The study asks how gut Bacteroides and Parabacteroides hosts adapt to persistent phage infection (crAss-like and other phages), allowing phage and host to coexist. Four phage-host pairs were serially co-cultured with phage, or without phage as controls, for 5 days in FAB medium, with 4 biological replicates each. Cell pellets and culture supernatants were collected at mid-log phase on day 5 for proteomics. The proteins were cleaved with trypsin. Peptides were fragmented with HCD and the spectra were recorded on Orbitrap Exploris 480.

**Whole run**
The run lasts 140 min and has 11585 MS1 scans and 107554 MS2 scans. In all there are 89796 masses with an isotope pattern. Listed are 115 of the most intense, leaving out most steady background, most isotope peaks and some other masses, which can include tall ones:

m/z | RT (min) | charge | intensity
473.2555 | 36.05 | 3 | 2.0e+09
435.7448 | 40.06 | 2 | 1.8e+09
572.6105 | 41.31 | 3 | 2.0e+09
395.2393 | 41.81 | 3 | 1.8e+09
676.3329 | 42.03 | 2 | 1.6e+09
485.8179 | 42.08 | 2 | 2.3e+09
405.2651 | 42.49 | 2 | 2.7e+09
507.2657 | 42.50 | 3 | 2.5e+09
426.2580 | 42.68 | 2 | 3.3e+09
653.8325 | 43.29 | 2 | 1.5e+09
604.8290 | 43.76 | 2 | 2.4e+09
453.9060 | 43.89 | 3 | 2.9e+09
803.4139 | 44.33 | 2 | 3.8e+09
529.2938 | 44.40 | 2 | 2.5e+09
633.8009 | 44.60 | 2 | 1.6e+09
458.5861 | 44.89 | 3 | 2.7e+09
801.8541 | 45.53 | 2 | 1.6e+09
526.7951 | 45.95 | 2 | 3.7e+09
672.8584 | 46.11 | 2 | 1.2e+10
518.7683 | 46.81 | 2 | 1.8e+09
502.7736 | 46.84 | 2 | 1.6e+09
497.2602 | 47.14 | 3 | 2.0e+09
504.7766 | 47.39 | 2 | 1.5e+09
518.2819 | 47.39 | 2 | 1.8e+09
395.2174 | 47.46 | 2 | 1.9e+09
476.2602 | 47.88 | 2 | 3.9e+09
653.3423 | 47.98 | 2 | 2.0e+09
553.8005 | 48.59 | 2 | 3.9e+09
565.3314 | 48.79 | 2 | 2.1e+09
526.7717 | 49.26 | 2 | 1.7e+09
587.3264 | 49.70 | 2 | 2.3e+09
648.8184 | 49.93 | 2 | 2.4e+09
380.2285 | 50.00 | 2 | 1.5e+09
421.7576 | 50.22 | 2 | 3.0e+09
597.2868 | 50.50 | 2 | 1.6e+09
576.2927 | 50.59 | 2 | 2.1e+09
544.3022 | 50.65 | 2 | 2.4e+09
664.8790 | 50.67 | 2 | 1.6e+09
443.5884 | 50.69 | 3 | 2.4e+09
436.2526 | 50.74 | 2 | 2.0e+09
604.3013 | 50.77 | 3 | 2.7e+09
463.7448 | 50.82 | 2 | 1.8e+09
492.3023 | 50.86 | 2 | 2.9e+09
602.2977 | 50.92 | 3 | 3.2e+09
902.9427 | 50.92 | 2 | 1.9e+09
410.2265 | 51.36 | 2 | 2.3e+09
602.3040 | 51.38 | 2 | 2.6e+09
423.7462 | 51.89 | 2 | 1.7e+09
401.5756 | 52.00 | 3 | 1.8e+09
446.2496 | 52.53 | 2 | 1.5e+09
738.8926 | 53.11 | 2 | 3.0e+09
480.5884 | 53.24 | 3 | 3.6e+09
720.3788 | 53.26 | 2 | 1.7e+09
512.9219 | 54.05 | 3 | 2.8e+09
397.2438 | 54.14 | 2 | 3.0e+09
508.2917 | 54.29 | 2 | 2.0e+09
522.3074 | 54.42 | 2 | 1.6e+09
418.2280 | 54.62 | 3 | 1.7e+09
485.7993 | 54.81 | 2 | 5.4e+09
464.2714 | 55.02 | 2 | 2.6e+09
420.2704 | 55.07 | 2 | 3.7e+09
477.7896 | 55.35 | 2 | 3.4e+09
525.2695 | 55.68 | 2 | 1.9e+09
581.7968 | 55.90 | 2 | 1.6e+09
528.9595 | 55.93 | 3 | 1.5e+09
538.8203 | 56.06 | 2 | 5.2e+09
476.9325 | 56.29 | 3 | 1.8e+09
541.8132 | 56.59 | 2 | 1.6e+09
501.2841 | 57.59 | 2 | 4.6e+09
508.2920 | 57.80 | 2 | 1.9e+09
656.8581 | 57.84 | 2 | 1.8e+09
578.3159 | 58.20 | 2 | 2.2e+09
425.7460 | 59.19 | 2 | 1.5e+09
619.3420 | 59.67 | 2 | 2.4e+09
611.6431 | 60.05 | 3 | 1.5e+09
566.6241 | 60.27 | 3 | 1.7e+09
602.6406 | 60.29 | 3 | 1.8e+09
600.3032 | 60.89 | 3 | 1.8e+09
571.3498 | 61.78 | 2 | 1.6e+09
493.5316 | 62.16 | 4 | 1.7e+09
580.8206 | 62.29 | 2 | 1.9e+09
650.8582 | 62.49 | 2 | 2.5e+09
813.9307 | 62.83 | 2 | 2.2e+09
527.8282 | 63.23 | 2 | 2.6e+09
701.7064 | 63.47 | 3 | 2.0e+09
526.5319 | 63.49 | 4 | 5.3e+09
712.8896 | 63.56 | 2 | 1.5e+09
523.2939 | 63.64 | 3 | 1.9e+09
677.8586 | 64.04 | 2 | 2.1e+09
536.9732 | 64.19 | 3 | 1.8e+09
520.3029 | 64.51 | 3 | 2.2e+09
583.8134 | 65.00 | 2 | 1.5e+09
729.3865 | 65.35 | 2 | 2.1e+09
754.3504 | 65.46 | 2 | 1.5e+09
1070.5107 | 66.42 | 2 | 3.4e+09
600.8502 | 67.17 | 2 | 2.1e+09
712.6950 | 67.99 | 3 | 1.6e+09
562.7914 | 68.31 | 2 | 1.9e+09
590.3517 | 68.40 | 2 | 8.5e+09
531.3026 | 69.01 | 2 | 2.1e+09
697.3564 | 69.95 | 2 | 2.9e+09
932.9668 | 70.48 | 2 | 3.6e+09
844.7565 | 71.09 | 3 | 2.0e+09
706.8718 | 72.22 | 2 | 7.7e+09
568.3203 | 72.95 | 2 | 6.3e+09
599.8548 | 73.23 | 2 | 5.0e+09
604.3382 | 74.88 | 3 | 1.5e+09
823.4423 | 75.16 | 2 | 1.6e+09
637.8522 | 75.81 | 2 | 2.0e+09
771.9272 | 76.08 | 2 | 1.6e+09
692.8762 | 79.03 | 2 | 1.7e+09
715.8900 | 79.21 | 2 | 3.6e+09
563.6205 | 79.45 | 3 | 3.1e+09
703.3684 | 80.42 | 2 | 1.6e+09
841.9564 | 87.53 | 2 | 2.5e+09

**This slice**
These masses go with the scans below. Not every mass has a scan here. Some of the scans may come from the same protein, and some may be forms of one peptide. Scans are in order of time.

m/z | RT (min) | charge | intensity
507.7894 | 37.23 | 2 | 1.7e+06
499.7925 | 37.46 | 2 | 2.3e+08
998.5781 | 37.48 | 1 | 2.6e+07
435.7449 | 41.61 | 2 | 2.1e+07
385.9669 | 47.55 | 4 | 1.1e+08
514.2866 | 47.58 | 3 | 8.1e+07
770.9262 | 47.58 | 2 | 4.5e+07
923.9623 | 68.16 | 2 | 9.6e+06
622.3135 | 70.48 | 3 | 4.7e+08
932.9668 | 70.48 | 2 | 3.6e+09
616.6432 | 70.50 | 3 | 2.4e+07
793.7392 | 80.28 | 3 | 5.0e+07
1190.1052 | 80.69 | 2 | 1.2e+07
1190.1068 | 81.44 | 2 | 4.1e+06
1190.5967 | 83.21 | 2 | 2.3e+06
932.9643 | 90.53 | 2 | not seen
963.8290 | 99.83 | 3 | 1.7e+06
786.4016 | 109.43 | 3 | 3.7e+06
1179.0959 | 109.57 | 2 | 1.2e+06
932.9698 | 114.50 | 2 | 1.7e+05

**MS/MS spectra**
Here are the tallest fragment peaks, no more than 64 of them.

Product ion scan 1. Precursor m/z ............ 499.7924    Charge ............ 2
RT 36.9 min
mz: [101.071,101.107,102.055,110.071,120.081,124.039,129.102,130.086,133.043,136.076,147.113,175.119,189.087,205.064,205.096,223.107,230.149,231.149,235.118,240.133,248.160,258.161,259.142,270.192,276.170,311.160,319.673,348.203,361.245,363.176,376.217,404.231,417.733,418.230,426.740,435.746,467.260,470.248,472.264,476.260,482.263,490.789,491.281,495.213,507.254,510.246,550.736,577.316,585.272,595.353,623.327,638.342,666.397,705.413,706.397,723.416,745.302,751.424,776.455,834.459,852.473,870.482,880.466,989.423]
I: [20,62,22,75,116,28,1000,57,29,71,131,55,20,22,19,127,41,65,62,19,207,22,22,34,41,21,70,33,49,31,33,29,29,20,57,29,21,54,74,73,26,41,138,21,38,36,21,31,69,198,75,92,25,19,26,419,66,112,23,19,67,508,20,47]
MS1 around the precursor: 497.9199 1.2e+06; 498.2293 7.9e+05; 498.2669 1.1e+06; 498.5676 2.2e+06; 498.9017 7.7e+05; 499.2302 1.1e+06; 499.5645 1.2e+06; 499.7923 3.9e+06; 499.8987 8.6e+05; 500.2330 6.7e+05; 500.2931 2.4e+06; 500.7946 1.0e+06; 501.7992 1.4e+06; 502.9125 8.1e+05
Match: KFGAPHITK [secure]
Protein: Chaperonin GroEL (groL, A0A139LU47, Bacteroides intestinalis)
Peak labels:
147.113  y1
248.160  y2
361.245  y3
595.353  y5
666.397  y6
723.416  y7
870.482  y8
435.746  y8^2
276.170  b2
404.231  b4
638.342  b6
319.673  b6^2
751.424  b7
376.217  b7^2
852.473  b8
426.740  b8^2
129.102  y1-H2O
130.086  y1-NH3
230.149  y2-H2O
258.161  b2-H2O
259.142  b2-NH3
311.160  b6-NH3^2
834.459  b8-H2O
417.733  b8-H2O^2
418.230  b8-NH3^2
101.107  a1
490.789  precursor-H2O^2
491.281  precursor-NH3^2
205.096  FG internal
235.118  PH internal
348.203  PHI internal
363.176  GAPH internal
110.071  H immonium
120.081  F immonium
Probable co-eluting peptide: SYKQPFC[Carbamidomethyl]DGTHR/3 at m/z 499.23, with y1 175.119, y4 470.248, b4 507.254, y5 585.272, y6 745.302, y8 989.423

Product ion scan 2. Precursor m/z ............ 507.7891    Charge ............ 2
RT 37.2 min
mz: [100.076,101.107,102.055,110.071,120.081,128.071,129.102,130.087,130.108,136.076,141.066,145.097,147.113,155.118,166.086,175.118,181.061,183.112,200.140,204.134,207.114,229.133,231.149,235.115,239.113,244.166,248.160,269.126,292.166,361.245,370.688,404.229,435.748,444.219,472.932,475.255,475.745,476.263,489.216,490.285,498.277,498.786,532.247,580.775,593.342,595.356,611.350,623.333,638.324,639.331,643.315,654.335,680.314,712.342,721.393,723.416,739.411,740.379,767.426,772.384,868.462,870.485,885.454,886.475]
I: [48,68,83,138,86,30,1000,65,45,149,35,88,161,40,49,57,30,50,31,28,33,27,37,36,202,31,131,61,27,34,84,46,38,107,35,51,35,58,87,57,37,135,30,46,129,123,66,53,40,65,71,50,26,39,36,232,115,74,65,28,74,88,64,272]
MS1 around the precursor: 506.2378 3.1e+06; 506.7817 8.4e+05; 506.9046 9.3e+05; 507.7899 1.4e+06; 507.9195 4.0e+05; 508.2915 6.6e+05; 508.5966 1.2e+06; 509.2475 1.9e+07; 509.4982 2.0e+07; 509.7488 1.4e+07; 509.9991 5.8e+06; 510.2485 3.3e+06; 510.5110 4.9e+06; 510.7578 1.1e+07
Match: KFGAPH[Oxidation]ITK [outside chance]; or KFGAP[Oxidation]HITK [outside chance]
Localization is not certain.
Protein: Chaperonin GroEL (groL, A0A139LU47, Bacteroides intestinalis), if the peptide is right
Peak labels (top candidate):
147.113  y1
248.160  y2
361.245  y3
611.350  y5
739.411  y7
886.475  y8
404.229  b4
654.335  b6
767.426  b7
868.462  b8
129.102  y1-H2O
130.087  y1-NH3
593.342  y5-H2O
721.393  y7-H2O
101.107  a1
498.786  precursor-H2O^2
110.071  H immonium
120.081  F immonium

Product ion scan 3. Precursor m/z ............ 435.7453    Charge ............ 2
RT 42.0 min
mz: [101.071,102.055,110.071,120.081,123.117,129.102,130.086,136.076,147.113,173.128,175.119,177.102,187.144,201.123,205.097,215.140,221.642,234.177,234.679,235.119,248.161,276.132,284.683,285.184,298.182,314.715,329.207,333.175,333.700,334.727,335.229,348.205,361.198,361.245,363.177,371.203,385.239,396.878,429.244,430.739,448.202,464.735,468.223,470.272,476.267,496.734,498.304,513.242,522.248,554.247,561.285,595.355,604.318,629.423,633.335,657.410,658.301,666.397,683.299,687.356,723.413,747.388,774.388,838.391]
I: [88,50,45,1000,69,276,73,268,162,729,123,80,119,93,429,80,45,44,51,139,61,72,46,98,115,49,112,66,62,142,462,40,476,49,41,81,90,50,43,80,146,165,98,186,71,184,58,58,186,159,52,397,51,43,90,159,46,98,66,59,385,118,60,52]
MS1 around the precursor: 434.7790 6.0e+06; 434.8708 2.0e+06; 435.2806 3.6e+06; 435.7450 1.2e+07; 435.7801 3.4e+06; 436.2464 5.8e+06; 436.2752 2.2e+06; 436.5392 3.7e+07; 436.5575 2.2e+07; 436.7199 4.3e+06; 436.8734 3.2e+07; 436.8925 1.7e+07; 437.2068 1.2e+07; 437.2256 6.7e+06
Against scan 1, the neutral mass is about 128.09 Da lighter. Shared peaks include scan 1's y1, y2, y3, y5, y6 and y7. Shifted by that mass: that scan's b4 to 276.132 (b3 here).
Match: FGAPHITK [secure]
Protein: Chaperonin GroEL (groL, A0A139LU47, Bacteroides intestinalis)
Peak labels:
147.113  y1
248.161  y2
361.245  y3
498.304  y4
595.355  y5
298.182  y5^2
666.397  y6
333.700  y6^2
723.413  y7
205.097  b2
276.132  b3
129.102  y1-H2O
130.086  y1-NH3
177.102  a2
348.205  PHI internal
363.177  GAPH internal
110.071  H immonium
120.081  F immonium

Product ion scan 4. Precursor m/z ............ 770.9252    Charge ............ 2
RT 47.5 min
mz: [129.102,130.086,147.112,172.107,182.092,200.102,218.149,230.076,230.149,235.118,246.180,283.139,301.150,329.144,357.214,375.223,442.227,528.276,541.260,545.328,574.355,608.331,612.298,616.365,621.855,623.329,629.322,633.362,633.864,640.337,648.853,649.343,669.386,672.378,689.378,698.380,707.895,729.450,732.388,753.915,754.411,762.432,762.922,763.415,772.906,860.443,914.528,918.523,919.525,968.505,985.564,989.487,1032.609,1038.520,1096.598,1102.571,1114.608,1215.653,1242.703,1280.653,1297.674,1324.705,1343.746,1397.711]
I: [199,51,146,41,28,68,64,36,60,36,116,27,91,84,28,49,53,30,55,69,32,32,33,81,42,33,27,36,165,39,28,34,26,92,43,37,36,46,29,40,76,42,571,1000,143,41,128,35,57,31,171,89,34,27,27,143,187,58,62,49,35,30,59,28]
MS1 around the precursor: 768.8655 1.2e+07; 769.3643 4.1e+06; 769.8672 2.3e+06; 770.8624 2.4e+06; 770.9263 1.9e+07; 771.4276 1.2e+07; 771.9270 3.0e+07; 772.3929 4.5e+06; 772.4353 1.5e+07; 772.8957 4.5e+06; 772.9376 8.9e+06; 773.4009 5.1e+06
Against scan 3, this peptide measures about 670.36 Da heavier. Recurring here: that scan's y1. Moved by the same mass, divided by the ion's charge: scan 3's y2 to 918.523 (y9 here), y5^2 to 633.362 (y12^2 here).
Match: FGAPHITKDGVTVAK [probable]
Protein: Chaperonin GroEL (groL, A0A139LU47, Bacteroides intestinalis)
Peak labels:
147.112  y1
218.149  y2
574.355  y6
689.378  y7
918.523  y9
633.362  y12^2
623.329  b6
129.102  y1-H2O
130.086  y1-NH3

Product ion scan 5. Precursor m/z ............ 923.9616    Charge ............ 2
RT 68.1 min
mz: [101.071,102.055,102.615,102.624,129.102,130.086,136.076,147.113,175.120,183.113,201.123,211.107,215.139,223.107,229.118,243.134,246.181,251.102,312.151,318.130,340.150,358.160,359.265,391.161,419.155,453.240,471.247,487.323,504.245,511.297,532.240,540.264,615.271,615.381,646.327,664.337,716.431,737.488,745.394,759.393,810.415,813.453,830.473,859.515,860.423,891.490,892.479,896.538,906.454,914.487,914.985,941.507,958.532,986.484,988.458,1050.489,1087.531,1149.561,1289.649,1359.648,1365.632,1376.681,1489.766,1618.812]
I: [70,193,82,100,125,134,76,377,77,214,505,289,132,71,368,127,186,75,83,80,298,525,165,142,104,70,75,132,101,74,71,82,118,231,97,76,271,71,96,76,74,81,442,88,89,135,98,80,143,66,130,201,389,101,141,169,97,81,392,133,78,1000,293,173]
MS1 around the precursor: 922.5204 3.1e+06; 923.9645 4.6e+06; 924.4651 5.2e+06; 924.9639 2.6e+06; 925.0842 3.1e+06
Match: EVELSD[Dehydrated]AYQNTGAQLVK [probable]
Protein: Chaperonin GroEL (groL, A0A139LU47, Bacteroides intestinalis)
Peak labels:
147.113  y1
246.181  y2
359.265  y3
487.323  y4
615.381  y6
716.431  y7
830.473  y8
958.532  y9
1289.649  y12
1376.681  y13
1489.766  y14
1618.812  y15
229.118  b2
358.160  b3
471.247  b4
129.102  y1-H2O
130.086  y1-NH3
813.453  y8-NH3
941.507  y9-NH3
1359.648  y13-NH3
211.107  b2-H2O
340.150  b3-H2O
453.240  b4-H2O
540.264  b5-H2O
102.055  a1
201.123  a2
215.139  EL-CO internal
243.134  EL internal
419.155  SD[Dehydrated]AY internal
101.071  Q immonium
136.076  Y immonium

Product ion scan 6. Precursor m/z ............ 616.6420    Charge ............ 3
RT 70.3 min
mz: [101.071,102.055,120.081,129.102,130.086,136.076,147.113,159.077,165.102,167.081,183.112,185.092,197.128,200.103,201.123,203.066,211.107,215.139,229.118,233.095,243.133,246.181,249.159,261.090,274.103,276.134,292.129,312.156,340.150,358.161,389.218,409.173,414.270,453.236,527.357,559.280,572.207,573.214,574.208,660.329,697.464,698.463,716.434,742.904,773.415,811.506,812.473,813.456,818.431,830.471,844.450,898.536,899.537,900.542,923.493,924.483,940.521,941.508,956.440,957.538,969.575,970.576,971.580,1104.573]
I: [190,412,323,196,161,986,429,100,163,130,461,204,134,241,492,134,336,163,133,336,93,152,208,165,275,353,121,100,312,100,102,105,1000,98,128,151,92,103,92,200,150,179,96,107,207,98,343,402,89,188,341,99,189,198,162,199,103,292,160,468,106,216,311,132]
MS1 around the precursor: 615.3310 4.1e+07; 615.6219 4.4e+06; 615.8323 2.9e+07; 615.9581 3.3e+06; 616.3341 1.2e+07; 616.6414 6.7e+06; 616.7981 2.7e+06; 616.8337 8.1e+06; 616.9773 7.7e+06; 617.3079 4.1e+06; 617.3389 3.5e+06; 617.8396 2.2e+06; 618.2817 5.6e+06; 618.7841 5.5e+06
Match: EVELSDAYQ[Ammonia-loss]NTGAQLVK [uncertain]; or EVELSDAYQN[Ammonia-loss]TGAQLVK [outside chance]
Localization is not certain.
Protein: Chaperonin GroEL (groL, A0A139LU47, Bacteroides intestinalis), if the peptide is right
Peak labels (top candidate):
147.113  y1
246.181  y2
716.434  y7
830.471  y8
941.508  y9
1104.573  y10
229.118  b2
358.161  b3
129.102  y1-H2O
130.086  y1-NH3
812.473  y8-H2O
813.456  y8-NH3
923.493  y9-H2O
924.483  y9-NH3
211.107  b2-H2O
340.150  b3-H2O
453.236  b4-H2O
102.055  a1
201.123  a2
274.103  SDA internal
101.071  Q immonium
136.076  Y immonium

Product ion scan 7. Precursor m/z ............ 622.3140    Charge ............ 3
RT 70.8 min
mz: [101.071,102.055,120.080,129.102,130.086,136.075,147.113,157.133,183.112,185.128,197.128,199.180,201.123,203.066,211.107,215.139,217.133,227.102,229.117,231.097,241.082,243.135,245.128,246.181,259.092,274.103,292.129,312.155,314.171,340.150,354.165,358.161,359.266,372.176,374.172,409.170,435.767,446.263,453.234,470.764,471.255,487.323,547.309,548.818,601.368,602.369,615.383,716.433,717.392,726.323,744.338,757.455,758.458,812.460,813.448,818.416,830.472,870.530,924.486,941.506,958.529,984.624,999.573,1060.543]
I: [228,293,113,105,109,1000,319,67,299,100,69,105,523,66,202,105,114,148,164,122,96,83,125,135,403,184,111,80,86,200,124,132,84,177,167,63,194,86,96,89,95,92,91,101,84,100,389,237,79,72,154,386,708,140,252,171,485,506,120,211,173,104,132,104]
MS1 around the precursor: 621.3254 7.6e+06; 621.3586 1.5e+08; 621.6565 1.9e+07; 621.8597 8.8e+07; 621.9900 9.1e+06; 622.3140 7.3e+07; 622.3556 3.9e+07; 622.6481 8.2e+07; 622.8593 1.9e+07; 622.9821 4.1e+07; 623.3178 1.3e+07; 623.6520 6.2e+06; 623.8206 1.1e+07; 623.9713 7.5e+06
Relative to scan 5, this peptide measures about 18.01 Da heavier. The peaks in common include scan 5's y1, y2, y3, y4, y6, y7, y8 and y9.
Match: EVELSDAYQNTGAQLVK [secure]
Protein: Chaperonin GroEL (groL, A0A139LU47, Bacteroides intestinalis)
Peak labels:
147.113  y1
246.181  y2
359.266  y3
487.323  y4
615.383  y6
716.433  y7
830.472  y8
958.529  y9
229.117  b2
358.161  b3
744.338  b7
129.102  y1-H2O
130.086  y1-NH3
812.460  y8-H2O
813.448  y8-NH3
941.506  y9-NH3
470.764  y9-H2O^2
471.255  y9-NH3^2
211.107  b2-H2O
340.150  b3-H2O
453.234  b4-H2O
726.323  b7-H2O
102.055  a1
201.123  a2
203.066  SD internal
215.139  EL-CO internal
243.135  EL internal
274.103  SDA internal
292.129  YQ internal
101.071  Q immonium
136.075  Y immonium

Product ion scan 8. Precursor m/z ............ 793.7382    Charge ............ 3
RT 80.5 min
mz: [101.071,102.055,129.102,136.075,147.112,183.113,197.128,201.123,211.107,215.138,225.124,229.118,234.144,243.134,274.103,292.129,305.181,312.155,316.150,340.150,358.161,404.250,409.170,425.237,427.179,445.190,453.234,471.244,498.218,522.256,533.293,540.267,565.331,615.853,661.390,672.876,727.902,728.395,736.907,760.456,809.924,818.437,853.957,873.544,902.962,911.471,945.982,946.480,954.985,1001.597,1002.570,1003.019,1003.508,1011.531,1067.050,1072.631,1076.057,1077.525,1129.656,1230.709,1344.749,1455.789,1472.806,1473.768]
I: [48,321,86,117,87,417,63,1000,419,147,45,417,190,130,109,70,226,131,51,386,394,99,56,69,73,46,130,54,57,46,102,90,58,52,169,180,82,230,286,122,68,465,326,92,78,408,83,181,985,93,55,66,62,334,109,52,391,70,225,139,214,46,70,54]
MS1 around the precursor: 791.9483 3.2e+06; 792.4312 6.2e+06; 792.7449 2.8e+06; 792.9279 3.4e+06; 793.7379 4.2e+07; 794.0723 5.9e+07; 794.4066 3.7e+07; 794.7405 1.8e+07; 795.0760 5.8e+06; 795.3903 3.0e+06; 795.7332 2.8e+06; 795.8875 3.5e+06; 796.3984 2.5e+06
Compared with scan 7, the neutral mass is about 514.27 Da heavier. The peaks in common include scan 7's b2, b3 and y1. Moved by the same mass: that scan's y2 to 760.456 (y7 here), y3 to 873.544 (y8 here), y4 to 1001.597 (y9 here), y6 to 1129.656 (y11 here), y7 to 1230.709 (y12 here).
Match: EVELSDAYQNTGAQLVKEVASK [secure]
Protein: Chaperonin GroEL (groL, A0A139LU47, Bacteroides intestinalis)
Peak labels:
147.112  y1
234.144  y2
305.181  y3
404.250  y4
533.293  y5
661.390  y6
760.456  y7
873.544  y8
1001.597  y9
1072.631  y10
1129.656  y11
565.331  y11^2
1230.709  y12
615.853  y12^2
1344.749  y13
672.876  y13^2
1472.806  y14
736.907  y14^2
818.437  y15^2
853.957  y16^2
911.471  y17^2
954.985  y18^2
1011.531  y19^2
1076.057  y20^2
229.118  b2
358.161  b3
471.244  b4
129.102  y1-H2O
1455.789  y14-NH3
727.902  y14-H2O^2
728.395  y14-NH3^2
809.924  y15-NH3^2
902.962  y17-NH3^2
945.982  y18-H2O^2
946.480  y18-NH3^2
1003.019  y19-NH3^2
1067.050  y20-H2O^2
211.107  b2-H2O
340.150  b3-H2O
453.234  b4-H2O
540.267  b5-H2O
102.055  a1
201.123  a2
215.138  EL-CO internal
225.124  EL-H2O internal
243.134  EL internal
274.103  SDA internal
292.129  YQ internal
316.150  LSD internal
445.190  ELSD internal
101.071  Q immonium
136.075  Y immonium

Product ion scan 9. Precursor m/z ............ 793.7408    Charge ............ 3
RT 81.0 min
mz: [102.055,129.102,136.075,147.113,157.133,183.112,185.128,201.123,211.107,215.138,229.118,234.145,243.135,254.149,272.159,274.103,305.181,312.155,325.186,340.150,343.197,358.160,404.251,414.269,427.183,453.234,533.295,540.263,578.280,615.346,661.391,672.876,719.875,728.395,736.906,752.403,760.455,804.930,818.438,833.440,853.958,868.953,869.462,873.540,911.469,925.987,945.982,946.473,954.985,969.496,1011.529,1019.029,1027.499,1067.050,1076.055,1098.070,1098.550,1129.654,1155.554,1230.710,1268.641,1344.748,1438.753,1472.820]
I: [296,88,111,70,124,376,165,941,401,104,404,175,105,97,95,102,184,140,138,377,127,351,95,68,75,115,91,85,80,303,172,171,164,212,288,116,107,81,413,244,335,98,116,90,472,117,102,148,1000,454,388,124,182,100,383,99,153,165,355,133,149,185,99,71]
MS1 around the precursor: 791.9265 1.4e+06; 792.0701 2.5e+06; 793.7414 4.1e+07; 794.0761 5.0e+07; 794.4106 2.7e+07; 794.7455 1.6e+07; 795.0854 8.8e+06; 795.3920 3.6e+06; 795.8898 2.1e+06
The same precursor as scan 8 and at about the same time. The peaks in common include that scan's y13^2, y14^2, y15^2, y16^2, y17^2, y18^2, y19^2 and y20^2.
Match: EVELSDAYQNTGAQLVKEVASK [secure]
Protein: Chaperonin GroEL (groL, A0A139LU47, Bacteroides intestinalis)
Peak labels:
147.113  y1
234.145  y2
305.181  y3
404.251  y4
533.295  y5
661.391  y6
760.455  y7
873.540  y8
1129.654  y11
1230.710  y12
1344.748  y13
672.876  y13^2
736.906  y14^2
818.438  y15^2
853.958  y16^2
911.469  y17^2
954.985  y18^2
1011.529  y19^2
1076.055  y20^2
229.118  b2
358.160  b3
129.102  y1-H2O
728.395  y14-NH3^2
945.982  y18-H2O^2
946.473  y18-NH3^2
1067.050  y20-H2O^2
211.107  b2-H2O
340.150  b3-H2O
453.234  b4-H2O
540.263  b5-H2O
102.055  a1
201.123  a2
215.138  EL-CO internal
243.135  EL internal
274.103  SDA internal
136.075  Y immonium

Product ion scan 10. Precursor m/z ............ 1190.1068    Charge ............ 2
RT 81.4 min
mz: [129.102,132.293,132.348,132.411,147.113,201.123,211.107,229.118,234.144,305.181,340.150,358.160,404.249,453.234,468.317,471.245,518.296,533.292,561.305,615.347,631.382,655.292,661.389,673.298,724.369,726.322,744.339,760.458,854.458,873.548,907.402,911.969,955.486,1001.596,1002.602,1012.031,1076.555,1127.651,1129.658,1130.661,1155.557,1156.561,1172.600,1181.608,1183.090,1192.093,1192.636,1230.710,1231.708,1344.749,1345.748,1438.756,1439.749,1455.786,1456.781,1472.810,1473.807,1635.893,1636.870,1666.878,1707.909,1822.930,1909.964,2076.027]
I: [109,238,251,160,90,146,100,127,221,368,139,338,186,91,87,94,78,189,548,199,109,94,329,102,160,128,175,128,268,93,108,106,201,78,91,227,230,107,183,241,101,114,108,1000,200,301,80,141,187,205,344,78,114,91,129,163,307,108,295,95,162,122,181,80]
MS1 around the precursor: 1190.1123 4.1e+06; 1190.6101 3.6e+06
Same neutral mass as scan 9, at another charge and at about the same time. The peaks in common include that scan's y4, y5, y6, y7, y8, y11, y12 and y13.
Match: EVELSDAYQNTGAQLVKEVASK [secure]
Protein: Chaperonin GroEL (groL, A0A139LU47, Bacteroides intestinalis)
Peak labels:
147.113  y1
234.144  y2
305.181  y3
404.249  y4
533.292  y5
661.389  y6
760.458  y7
873.548  y8
1001.596  y9
1129.658  y11
1230.710  y12
1344.749  y13
1472.810  y14
229.118  b2
358.160  b3
471.245  b4
673.298  b6
744.339  b7
907.402  b8
129.102  y1-H2O
1455.786  y14-NH3
211.107  b2-H2O
340.150  b3-H2O
453.234  b4-H2O
655.292  b6-H2O
726.322  b7-H2O
201.123  a2
1002.602  y9+i
1130.661  y11+i
1231.708  y12+i
1456.781  y14-NH3+i

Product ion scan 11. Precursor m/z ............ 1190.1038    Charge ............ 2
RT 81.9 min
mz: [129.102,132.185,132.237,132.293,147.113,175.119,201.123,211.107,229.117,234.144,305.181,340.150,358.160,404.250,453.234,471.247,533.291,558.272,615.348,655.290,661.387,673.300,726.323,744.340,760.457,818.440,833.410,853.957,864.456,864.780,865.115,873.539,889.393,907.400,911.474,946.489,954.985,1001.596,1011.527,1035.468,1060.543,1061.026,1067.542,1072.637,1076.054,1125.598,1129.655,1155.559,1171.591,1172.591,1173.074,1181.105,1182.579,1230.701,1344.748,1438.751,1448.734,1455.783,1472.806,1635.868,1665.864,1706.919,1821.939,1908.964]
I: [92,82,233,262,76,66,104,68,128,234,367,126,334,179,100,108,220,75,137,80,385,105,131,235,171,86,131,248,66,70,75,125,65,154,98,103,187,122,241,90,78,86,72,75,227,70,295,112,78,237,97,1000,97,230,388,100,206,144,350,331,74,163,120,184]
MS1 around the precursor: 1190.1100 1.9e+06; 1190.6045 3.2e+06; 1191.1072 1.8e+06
The same neutral mass as scan 8, in a different charge state. Recurring here: scan 8's y13, y14, y15^2, y16^2, y17^2, y18^2, y19^2 and y20^2.
Match: EVELSDAYQNTGAQLVKEVASK [secure]
Protein: Chaperonin GroEL (groL, A0A139LU47, Bacteroides intestinalis)
Peak labels:
147.113  y1
234.144  y2
305.181  y3
404.250  y4
533.291  y5
661.387  y6
760.457  y7
873.539  y8
1001.596  y9
1072.637  y10
1129.655  y11
1230.701  y12
1344.748  y13
1472.806  y14
1635.868  y15
818.440  y15^2
1706.919  y16
853.957  y16^2
1821.939  y17
911.474  y17^2
1908.964  y18
954.985  y18^2
1011.527  y19^2
1076.054  y20^2
229.117  b2
358.160  b3
471.247  b4
558.272  b5
673.300  b6
744.340  b7
907.400  b8
1035.468  b9
129.102  y1-H2O
1455.783  y14-NH3
1067.542  y20-NH3^2
211.107  b2-H2O
340.150  b3-H2O
453.234  b4-H2O
655.290  b6-H2O
726.323  b7-H2O
889.393  b8-H2O
201.123  a2
1181.105  precursor-H2O^2

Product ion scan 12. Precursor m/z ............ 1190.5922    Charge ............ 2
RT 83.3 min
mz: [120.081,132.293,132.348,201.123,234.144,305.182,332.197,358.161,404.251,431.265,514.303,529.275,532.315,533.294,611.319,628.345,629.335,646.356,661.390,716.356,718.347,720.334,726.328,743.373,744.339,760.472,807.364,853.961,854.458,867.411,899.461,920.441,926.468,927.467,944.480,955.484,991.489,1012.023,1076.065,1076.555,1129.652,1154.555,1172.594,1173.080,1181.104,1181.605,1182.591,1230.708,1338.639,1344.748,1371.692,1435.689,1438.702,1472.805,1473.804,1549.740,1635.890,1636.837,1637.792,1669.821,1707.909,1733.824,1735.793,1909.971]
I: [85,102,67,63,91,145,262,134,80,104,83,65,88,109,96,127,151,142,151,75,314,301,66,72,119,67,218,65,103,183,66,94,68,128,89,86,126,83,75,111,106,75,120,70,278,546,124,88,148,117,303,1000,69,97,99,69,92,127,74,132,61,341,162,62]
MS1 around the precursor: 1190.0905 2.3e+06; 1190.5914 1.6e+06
Compared with scan 9, the neutral mass is about 0.97 Da heavier. Shared peaks include that scan's y2, y3, y4, y5, y6, y11, y12 and y13. Moved by the same mass, divided by the ion's charge: scan 9's y16^2 to 854.458, y18^2 to 955.484, y19^2 to 1012.023, y20^2 to 1076.555.
Match: EVELSDAYQ[Deamidated]NTGAQLVKEVASK [probable]; or EVELSDAYQN[Deamidated]TGAQLVKEVASK [outside chance]
Localization is not certain.
Protein: Chaperonin GroEL (groL, A0A139LU47, Bacteroides intestinalis)
Peak labels (top candidate):
234.144  y2
305.182  y3
404.251  y4
533.294  y5
661.390  y6
1129.652  y11
1230.708  y12
1344.748  y13
1473.804  y14
1636.837  y15
1707.909  y16
854.458  y16^2
1909.971  y18
955.484  y18^2
1012.023  y19^2
1076.555  y20^2
358.161  b3
744.339  b7
726.328  b7-H2O
201.123  a2
1181.605  precursor-H2O^2
Probable co-eluting peptide: ALFVTNPSNPPSYALSPETM[Oxidation]AR/2 at m/z 1190.09, with b3 332.197, b4 431.265, b5 532.315, b6 646.356, y6 720.334, y7 807.364, b9 944.480, y9 991.489, y10 1154.555, y12 1338.639, y13 1435.689, y14 1549.740, y16 1733.824

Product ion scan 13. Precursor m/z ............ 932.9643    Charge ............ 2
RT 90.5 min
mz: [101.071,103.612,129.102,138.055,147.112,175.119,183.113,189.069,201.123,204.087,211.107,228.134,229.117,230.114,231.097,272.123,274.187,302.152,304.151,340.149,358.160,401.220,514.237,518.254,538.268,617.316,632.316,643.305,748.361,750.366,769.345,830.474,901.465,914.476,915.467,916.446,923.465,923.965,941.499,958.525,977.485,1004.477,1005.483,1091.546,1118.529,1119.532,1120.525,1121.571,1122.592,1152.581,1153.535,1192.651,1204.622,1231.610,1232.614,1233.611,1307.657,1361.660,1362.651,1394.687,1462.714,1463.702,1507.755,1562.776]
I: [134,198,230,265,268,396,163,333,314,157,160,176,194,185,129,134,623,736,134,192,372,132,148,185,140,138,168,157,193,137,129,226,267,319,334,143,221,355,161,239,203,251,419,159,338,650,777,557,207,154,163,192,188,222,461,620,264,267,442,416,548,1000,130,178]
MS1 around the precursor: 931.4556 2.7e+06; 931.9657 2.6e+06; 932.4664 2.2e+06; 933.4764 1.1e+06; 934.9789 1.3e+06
Same neutral mass as scan 7, at another charge, but 20 min later. Recurring here: that scan's b2, b3, y1, y8 and y9.
Match: EVELSDAYQNTGAQLVK [secure]
Protein: Chaperonin GroEL (groL, A0A139LU47, Bacteroides intestinalis)
Peak labels:
147.112  y1
830.474  y8
958.525  y9
1192.651  y11
1307.657  y12
1394.687  y13
1507.755  y14
229.117  b2
358.160  b3
129.102  y1-H2O
941.499  y9-NH3
211.107  b2-H2O
340.149  b3-H2O
201.123  a2
923.965  precursor-H2O^2
101.071  Q immonium
Probable co-eluting peptide: GMLVTELNAGQMVEDVR/2 at m/z 931.46, with y1 175.119, b2 189.069, y2 274.187, b3 302.152, b4 401.220, y4 518.254, y6 748.361, y9 1004.477, y10 1118.529, y11 1231.610

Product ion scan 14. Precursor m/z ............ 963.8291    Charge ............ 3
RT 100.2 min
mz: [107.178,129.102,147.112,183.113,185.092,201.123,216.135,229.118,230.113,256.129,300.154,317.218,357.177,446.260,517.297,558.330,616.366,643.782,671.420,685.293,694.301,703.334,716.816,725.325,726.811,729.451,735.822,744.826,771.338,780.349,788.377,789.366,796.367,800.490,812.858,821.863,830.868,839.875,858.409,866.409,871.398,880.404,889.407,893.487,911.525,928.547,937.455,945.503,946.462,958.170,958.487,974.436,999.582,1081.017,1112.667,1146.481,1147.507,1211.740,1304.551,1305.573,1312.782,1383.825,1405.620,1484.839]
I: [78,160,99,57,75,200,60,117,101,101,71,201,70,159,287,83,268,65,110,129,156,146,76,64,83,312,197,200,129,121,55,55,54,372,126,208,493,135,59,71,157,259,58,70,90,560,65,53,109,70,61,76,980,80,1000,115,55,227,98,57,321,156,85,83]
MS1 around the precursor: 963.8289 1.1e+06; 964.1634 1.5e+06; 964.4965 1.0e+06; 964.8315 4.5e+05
Match: EVASKTGDDAGDGTTTATVLAQAIVAEGLK [secure]
Protein: Chaperonin GroEL (groL, A0A139LU47, Bacteroides intestinalis)
Peak labels:
147.112  y1
317.218  y3
446.260  y4
517.297  y5
616.366  y6
729.451  y7
800.490  y8
928.547  y9
999.582  y10
1112.667  y11
1211.740  y12
1312.782  y13
1383.825  y14
229.118  b2
300.154  b3
788.377  b8
974.436  b10
1146.481  b12
1304.551  b14
1405.620  b15
839.875  b18^2
889.407  b19^2
1081.017  b23^2
129.102  y1-H2O
911.525  y9-NH3
643.782  b14-H2O^2
694.301  b15-H2O^2
744.826  b16-H2O^2
780.349  b17-H2O^2
830.868  b18-H2O^2
880.404  b19-H2O^2
201.123  a2
216.135  SK internal
357.177  VAEG internal

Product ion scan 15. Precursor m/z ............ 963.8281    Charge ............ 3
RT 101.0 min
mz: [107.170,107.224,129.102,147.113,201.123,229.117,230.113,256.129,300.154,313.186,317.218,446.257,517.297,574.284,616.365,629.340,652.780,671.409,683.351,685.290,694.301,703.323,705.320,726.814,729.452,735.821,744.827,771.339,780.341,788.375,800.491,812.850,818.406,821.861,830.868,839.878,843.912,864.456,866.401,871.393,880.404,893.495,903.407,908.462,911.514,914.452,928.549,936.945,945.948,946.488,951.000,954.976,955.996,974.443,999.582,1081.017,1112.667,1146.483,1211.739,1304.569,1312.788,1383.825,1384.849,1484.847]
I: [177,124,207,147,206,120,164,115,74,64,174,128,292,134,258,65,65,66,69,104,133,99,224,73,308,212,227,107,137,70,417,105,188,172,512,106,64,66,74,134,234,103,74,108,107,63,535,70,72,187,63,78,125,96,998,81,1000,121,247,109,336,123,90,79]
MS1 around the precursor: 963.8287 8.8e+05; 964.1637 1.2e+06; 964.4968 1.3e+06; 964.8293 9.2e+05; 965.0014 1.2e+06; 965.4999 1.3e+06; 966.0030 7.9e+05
Same precursor as scan 14. Recurring here: that scan's y7, y8, y9, y10, y11, y12, y13 and y14.
Match: EVASKTGDDAGDGTTTATVLAQAIVAEGLK [secure]
Protein: Chaperonin GroEL (groL, A0A139LU47, Bacteroides intestinalis)
Peak labels:
147.113  y1
317.218  y3
446.257  y4
517.297  y5
616.365  y6
729.452  y7
800.491  y8
928.549  y9
999.582  y10
1112.667  y11
1211.739  y12
1312.788  y13
1383.825  y14
1484.847  y15
229.117  b2
300.154  b3
788.375  b8
903.407  b9
974.443  b10
1146.483  b12
1304.569  b14
652.780  b14^2
839.878  b18^2
945.948  b20^2
1081.017  b23^2
129.102  y1-H2O
911.514  y9-NH3
771.339  b8-NH3
694.301  b15-H2O^2
744.827  b16-H2O^2
780.341  b17-H2O^2
830.868  b18-H2O^2
880.404  b19-H2O^2
936.945  b20-H2O^2
201.123  a2
313.186  LAQ internal

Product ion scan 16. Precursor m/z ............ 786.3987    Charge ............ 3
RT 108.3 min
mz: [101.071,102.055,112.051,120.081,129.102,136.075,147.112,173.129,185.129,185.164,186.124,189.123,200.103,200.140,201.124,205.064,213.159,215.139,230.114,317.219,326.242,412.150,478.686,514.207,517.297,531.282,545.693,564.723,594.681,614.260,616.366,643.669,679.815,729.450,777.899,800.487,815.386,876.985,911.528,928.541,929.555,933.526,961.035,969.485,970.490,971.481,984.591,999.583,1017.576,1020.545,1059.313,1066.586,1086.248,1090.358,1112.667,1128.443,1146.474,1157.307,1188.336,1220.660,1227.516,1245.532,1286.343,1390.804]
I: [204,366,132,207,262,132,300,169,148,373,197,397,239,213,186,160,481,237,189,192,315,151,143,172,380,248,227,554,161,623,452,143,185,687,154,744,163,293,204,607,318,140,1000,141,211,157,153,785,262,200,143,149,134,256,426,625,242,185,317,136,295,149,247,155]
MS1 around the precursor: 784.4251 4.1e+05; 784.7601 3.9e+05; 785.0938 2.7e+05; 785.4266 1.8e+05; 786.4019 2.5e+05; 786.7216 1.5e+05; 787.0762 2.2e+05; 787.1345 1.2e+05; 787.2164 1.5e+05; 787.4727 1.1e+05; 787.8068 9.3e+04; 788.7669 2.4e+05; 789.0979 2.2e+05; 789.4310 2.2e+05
Match: none found

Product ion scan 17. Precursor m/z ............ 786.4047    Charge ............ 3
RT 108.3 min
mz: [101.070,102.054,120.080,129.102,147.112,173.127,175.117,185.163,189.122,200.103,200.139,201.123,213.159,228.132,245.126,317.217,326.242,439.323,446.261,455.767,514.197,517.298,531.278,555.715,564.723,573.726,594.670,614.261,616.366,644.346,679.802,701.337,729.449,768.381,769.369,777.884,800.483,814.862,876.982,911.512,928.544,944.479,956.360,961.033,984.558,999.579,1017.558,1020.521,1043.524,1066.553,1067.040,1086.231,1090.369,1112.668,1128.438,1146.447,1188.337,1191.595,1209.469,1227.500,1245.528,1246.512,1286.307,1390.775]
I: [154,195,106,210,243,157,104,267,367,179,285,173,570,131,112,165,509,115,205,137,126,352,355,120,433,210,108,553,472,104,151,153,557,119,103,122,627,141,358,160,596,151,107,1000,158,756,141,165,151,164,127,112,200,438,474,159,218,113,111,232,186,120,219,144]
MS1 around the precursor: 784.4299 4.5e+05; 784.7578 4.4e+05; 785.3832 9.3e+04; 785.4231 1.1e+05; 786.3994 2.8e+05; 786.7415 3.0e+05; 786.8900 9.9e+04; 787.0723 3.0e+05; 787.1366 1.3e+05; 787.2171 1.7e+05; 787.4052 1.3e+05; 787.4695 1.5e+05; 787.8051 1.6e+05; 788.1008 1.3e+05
Match: no reliable match

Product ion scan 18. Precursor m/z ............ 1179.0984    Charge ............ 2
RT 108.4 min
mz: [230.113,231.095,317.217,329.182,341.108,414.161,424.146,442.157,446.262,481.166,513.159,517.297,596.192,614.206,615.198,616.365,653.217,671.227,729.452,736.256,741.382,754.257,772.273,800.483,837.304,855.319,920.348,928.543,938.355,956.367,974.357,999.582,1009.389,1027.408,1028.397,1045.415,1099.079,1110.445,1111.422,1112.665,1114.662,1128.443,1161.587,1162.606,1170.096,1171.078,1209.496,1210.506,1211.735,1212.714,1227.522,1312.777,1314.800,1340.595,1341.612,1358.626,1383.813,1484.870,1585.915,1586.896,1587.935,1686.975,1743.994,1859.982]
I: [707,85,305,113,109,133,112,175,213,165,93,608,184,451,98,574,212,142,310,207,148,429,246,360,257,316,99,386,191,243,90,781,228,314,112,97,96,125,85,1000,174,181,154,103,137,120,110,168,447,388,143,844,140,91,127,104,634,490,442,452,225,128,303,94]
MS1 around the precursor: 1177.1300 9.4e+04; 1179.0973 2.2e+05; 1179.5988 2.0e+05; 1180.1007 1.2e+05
Match: T[Dehydrated]GDDAGDGTTTATVLAQAIVAEGLK [outside chance]; or TGD[Dehydrated]DAGDGTTTATVLAQAIVAEGLK [outside chance]; or TGDD[Dehydrated]AGDGTTTATVLAQAIVAEGLK [outside chance]
Localization is not certain.
Protein: Chaperonin GroEL (groL, A0A139LU47, Bacteroides intestinalis)
Peak labels (top candidate):
317.217  y3
446.262  y4
517.297  y5
616.365  y6
729.452  y7
800.483  y8
928.543  y9
999.582  y10
1112.665  y11
1211.735  y12
1312.777  y13
1383.813  y14
1484.870  y15
1585.915  y16
1686.975  y17
1743.994  y18
442.157  b5
614.206  b7
671.227  b8
772.273  b9
974.357  b11
1045.415  b12
1358.626  b15
424.146  b5-H2O
481.166  b6-H2O
596.192  b7-H2O
653.217  b8-H2O
754.257  b9-H2O
855.319  b10-H2O
956.367  b11-H2O
1027.408  b12-H2O
1128.443  b13-H2O
1227.522  b14-H2O
1340.595  b15-H2O
414.161  a5
1170.096  precursor-H2O^2

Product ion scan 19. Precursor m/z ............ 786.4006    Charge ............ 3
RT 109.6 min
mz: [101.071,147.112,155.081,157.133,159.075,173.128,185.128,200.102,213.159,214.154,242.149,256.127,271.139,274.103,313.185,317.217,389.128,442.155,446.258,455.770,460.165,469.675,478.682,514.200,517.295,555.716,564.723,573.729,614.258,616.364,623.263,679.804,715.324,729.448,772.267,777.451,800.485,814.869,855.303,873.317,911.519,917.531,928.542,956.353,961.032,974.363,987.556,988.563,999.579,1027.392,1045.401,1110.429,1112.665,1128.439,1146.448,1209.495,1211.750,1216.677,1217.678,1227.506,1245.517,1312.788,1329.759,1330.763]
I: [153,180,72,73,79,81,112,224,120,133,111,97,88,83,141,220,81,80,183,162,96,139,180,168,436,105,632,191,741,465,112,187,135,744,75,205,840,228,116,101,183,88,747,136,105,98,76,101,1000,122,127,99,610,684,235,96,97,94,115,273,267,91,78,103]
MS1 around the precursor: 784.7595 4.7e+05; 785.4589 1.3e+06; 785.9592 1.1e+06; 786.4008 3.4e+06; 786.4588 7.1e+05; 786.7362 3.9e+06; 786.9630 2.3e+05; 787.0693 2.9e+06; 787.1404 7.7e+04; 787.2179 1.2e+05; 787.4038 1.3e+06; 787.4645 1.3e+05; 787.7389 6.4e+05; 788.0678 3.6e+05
Match: TGDDAGD[Dehydrated]GTTTATVLAQAIVAEGLK [outside chance]; or TGDDAGDGT[Dehydrated]TTATVLAQAIVAEGLK [outside chance]; or TGDDAGDGTT[Dehydrated]TATVLAQAIVAEGLK [outside chance]; or TGDDAGDGTTT[Dehydrated]ATVLAQAIVAEGLK [outside chance]
Localization is not certain.
Protein: Chaperonin GroEL (groL, A0A139LU47, Bacteroides intestinalis)
Peak labels (top candidate):
147.112  y1
317.217  y3
446.258  y4
517.295  y5
616.364  y6
729.448  y7
800.485  y8
928.542  y9
999.579  y10
1112.665  y11
1312.788  y13
159.075  b2
274.103  b3
389.128  b4
460.165  b5
772.267  b9
873.317  b10
974.363  b11
1045.401  b12
1146.448  b13
1245.517  b14
911.519  y9-NH3
455.770  y9-H2O^2
442.155  b5-H2O
855.303  b10-H2O
956.353  b11-H2O
1027.392  b12-H2O
1128.439  b13-H2O
1227.506  b14-H2O
157.133  LA-CO internal
185.128  LA internal
200.102  AQ internal
213.159  VL internal
271.139  AQA internal
313.185  LAQ internal
101.071  Q immonium

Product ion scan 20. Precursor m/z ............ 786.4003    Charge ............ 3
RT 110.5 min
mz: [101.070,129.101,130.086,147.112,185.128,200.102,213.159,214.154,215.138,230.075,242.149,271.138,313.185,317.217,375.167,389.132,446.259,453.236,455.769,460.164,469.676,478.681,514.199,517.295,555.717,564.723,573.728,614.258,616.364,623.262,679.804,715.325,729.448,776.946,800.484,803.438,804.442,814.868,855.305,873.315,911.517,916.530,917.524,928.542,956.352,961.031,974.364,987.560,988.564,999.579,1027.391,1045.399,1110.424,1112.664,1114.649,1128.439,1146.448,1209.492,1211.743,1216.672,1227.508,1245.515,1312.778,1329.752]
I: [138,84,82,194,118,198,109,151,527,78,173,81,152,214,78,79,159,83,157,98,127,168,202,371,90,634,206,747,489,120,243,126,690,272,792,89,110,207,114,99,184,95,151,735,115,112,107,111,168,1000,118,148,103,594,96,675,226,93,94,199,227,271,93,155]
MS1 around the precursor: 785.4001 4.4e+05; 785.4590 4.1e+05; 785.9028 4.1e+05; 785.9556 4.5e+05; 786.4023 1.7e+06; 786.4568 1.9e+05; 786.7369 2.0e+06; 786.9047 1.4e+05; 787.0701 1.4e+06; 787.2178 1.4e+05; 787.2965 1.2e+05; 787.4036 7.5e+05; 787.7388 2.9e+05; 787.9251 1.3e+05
Match: TGDDAGD[Dehydrated]GTTTATVLAQAIVAEGLK [outside chance]; or TGDDAGDGT[Dehydrated]TTATVLAQAIVAEGLK [outside chance]; or TGDDAGDGTT[Dehydrated]TATVLAQAIVAEGLK [outside chance]; or TGDDAGDGTTT[Dehydrated]ATVLAQAIVAEGLK [outside chance]
Localization is not certain.
Protein: Chaperonin GroEL (groL, A0A139LU47, Bacteroides intestinalis)
Peak labels (top candidate):
147.112  y1
317.217  y3
446.259  y4
517.295  y5
616.364  y6
729.448  y7
800.484  y8
928.542  y9
999.579  y10
1112.664  y11
1312.778  y13
389.132  b4
460.164  b5
873.315  b10
974.364  b11
1045.399  b12
1146.448  b13
1245.515  b14
129.101  y1-H2O
130.086  y1-NH3
911.517  y9-NH3
455.769  y9-H2O^2
855.305  b10-H2O
956.352  b11-H2O
1027.391  b12-H2O
1128.439  b13-H2O
1227.508  b14-H2O
185.128  LA internal
200.102  AQ internal
213.159  VL internal
271.138  AQA internal
313.185  LAQ internal
101.070  Q immonium

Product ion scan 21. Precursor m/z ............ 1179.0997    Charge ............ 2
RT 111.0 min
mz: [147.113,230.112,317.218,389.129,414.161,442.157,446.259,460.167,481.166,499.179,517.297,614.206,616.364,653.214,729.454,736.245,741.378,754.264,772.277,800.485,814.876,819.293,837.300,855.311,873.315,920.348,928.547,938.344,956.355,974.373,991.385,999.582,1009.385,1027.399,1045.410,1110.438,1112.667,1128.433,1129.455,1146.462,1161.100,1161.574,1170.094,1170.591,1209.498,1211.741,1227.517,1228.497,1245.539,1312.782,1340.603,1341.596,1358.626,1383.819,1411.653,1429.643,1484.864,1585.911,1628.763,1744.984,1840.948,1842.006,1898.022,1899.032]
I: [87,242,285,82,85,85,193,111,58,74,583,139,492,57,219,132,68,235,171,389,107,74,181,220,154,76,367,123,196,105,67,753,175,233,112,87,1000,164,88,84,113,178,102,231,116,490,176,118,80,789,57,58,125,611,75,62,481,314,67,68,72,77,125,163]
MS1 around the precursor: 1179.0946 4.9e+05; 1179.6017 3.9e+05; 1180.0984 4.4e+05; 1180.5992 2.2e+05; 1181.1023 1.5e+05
Relative to scan 15, this peptide measures about 532.28 Da lighter. Shared peaks include scan 15's y8, y9, y10, y11, y12, y13, y14 and y15. Moved by the same mass: scan 15's b12 to 614.206 (b7 here), b14 to 772.277 (b9 here).
Match: TGDDAGD[Dehydrated]GTTTATVLAQAIVAEGLK [favoured]; or TGDDAGDGT[Dehydrated]TTATVLAQAIVAEGLK [outside chance]
Localization is not certain.
Protein: Chaperonin GroEL (groL, A0A139LU47, Bacteroides intestinalis), if the peptide is right
Peak labels (top candidate):
147.113  y1
317.218  y3
446.259  y4
517.297  y5
616.364  y6
729.454  y7
800.485  y8
928.547  y9
999.582  y10
1112.667  y11
1211.741  y12
1312.782  y13
1383.819  y14
1484.864  y15
1585.911  y16
1898.022  y20
389.129  b4
460.167  b5
614.206  b7
772.277  b9
873.315  b10
974.373  b11
1045.410  b12
1146.462  b13
1245.539  b14
1358.626  b15
1429.643  b16
1628.763  b18
442.157  b5-H2O
499.179  b6-H2O
653.214  b8-H2O
754.264  b9-H2O
855.311  b10-H2O
956.355  b11-H2O
1027.399  b12-H2O
1128.433  b13-H2O
1227.517  b14-H2O
1340.603  b15-H2O
1411.653  b16-H2O
1170.094  precursor-H2O^2
1170.591  precursor-NH3^2
1341.596  b15-H2O+i
1899.032  y20+i

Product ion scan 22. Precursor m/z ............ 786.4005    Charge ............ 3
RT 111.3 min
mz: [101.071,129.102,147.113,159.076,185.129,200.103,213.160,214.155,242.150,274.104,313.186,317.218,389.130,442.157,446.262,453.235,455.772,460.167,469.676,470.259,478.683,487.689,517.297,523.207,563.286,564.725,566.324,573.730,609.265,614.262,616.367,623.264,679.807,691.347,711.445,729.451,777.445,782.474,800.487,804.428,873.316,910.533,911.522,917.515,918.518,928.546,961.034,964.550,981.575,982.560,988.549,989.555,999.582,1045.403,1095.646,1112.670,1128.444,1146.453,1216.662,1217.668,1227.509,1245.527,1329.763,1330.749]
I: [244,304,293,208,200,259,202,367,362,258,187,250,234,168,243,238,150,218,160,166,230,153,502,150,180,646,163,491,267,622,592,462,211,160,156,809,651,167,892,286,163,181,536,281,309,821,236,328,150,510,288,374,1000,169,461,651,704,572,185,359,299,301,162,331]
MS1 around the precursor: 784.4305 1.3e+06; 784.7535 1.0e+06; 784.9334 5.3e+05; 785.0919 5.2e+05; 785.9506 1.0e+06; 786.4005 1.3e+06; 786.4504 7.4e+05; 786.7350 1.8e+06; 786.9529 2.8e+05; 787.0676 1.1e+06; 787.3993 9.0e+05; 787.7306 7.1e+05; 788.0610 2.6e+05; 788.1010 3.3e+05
Match: TGDDAGDGTTT[Dehydrated]ATVLAQAIVAEGLK [outside chance]; or TGDDAGD[Dehydrated]GTTTATVLAQAIVAEGLK [outside chance]; or TGDDAGDGT[Dehydrated]TTATVLAQAIVAEGLK [outside chance]; or TGDDAGDGTT[Dehydrated]TATVLAQAIVAEGLK [outside chance]
Localization is not certain.
Protein: Chaperonin GroEL (groL, A0A139LU47, Bacteroides intestinalis)
Peak labels (top candidate):
147.113  y1
317.218  y3
446.262  y4
517.297  y5
616.367  y6
729.451  y7
800.487  y8
928.546  y9
999.582  y10
1112.670  y11
159.076  b2
274.104  b3
389.130  b4
460.167  b5
1045.403  b12
1146.453  b13
1245.527  b14
129.102  y1-H2O
711.445  y7-H2O
782.474  y8-H2O
910.533  y9-H2O
911.522  y9-NH3
455.772  y9-H2O^2
981.575  y10-H2O
982.560  y10-NH3
1095.646  y11-NH3
442.157  b5-H2O
873.316  b10-H2O
1128.444  b13-H2O
1227.509  b14-H2O
185.129  LA internal
200.103  AQ internal
213.160  VL internal
313.186  LAQ internal
101.071  Q immonium

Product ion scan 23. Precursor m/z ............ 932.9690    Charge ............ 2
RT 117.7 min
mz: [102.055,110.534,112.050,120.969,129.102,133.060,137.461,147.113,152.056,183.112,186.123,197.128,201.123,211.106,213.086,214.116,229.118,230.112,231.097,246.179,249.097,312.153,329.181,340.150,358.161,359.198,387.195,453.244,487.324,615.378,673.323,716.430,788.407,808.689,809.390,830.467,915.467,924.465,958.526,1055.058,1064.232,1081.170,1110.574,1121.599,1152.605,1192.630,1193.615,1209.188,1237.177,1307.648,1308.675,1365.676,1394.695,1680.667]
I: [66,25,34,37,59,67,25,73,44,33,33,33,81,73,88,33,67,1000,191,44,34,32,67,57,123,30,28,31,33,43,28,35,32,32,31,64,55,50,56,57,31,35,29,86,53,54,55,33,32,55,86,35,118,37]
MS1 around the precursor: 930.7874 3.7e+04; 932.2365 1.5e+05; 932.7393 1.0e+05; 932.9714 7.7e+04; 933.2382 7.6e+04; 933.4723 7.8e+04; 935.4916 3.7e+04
Same neutral mass as scan 7, in a different charge state, but 47 min later. Shared peaks include that scan's b3, y1, y2, y4, y6, y7, y8 and y9.
Match: EVELSDAYQNTGAQLVK [secure]
Protein: Chaperonin GroEL (groL, A0A139LU47, Bacteroides intestinalis)
Peak labels:
147.113  y1
246.179  y2
487.324  y4
615.378  y6
716.430  y7
830.467  y8
958.526  y9
1121.599  y10
1192.630  y11
1307.648  y12
1394.695  y13
229.118  b2
358.161  b3
129.102  y1-H2O
211.106  b2-H2O
340.150  b3-H2O
102.055  a1
201.123  a2
924.465  precursor-NH3^2
230.112  TGA internal

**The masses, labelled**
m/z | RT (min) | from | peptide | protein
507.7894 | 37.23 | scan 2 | KFGAPH[Oxidation]ITK (only a guess) | groL, if the peptide is right
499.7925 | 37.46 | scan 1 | KFGAPHITK | groL
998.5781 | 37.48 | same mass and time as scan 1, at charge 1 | KFGAPHITK | groL
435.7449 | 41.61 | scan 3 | FGAPHITK | groL
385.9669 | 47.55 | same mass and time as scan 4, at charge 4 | FGAPHITKDGVTVAK | groL
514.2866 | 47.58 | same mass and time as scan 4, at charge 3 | FGAPHITKDGVTVAK | groL
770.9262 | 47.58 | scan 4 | FGAPHITKDGVTVAK | groL
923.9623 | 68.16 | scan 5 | EVELSD[Dehydrated]AYQNTGAQLVK | groL
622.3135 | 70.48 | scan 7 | EVELSDAYQNTGAQLVK | groL
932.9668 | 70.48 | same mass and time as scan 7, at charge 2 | EVELSDAYQNTGAQLVK | groL
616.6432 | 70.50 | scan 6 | EVELSDAYQ[Ammonia-loss]NTGAQLVK (only a guess) | groL, if the peptide is right
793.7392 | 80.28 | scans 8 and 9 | EVELSDAYQNTGAQLVKEVASK | groL
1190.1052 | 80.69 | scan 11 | EVELSDAYQNTGAQLVKEVASK | groL
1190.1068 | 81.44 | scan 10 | EVELSDAYQNTGAQLVKEVASK | groL
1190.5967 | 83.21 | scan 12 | EVELSDAYQ[Deamidated]NTGAQLVKEVASK (site uncertain) | groL
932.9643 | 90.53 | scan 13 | EVELSDAYQNTGAQLVK | groL
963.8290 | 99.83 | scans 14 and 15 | EVASKTGDDAGDGTTTATVLAQAIVAEGLK | groL
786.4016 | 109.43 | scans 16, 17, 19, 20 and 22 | TGDDAGD[Dehydrated]GTTTATVLAQAIVAEGLK (site uncertain) | groL
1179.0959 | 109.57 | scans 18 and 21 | TGDDAGD[Dehydrated]GTTTATVLAQAIVAEGLK (uncertain) | groL, if the peptide is right
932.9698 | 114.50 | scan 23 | EVELSDAYQNTGAQLVK | groL

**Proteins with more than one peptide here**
- Scans 1, 3, 4, 5, 7, 8, 9, 10, 11, 12, 13, 14, 15, 18, 19, 20, 22 and 23: 7 peptides of Chaperonin GroEL (groL, A0A139LU47, Bacteroides intestinalis). These scans cover residues 42-104 of its 545 residues. Scans 2, 6 and 21 may belong here too.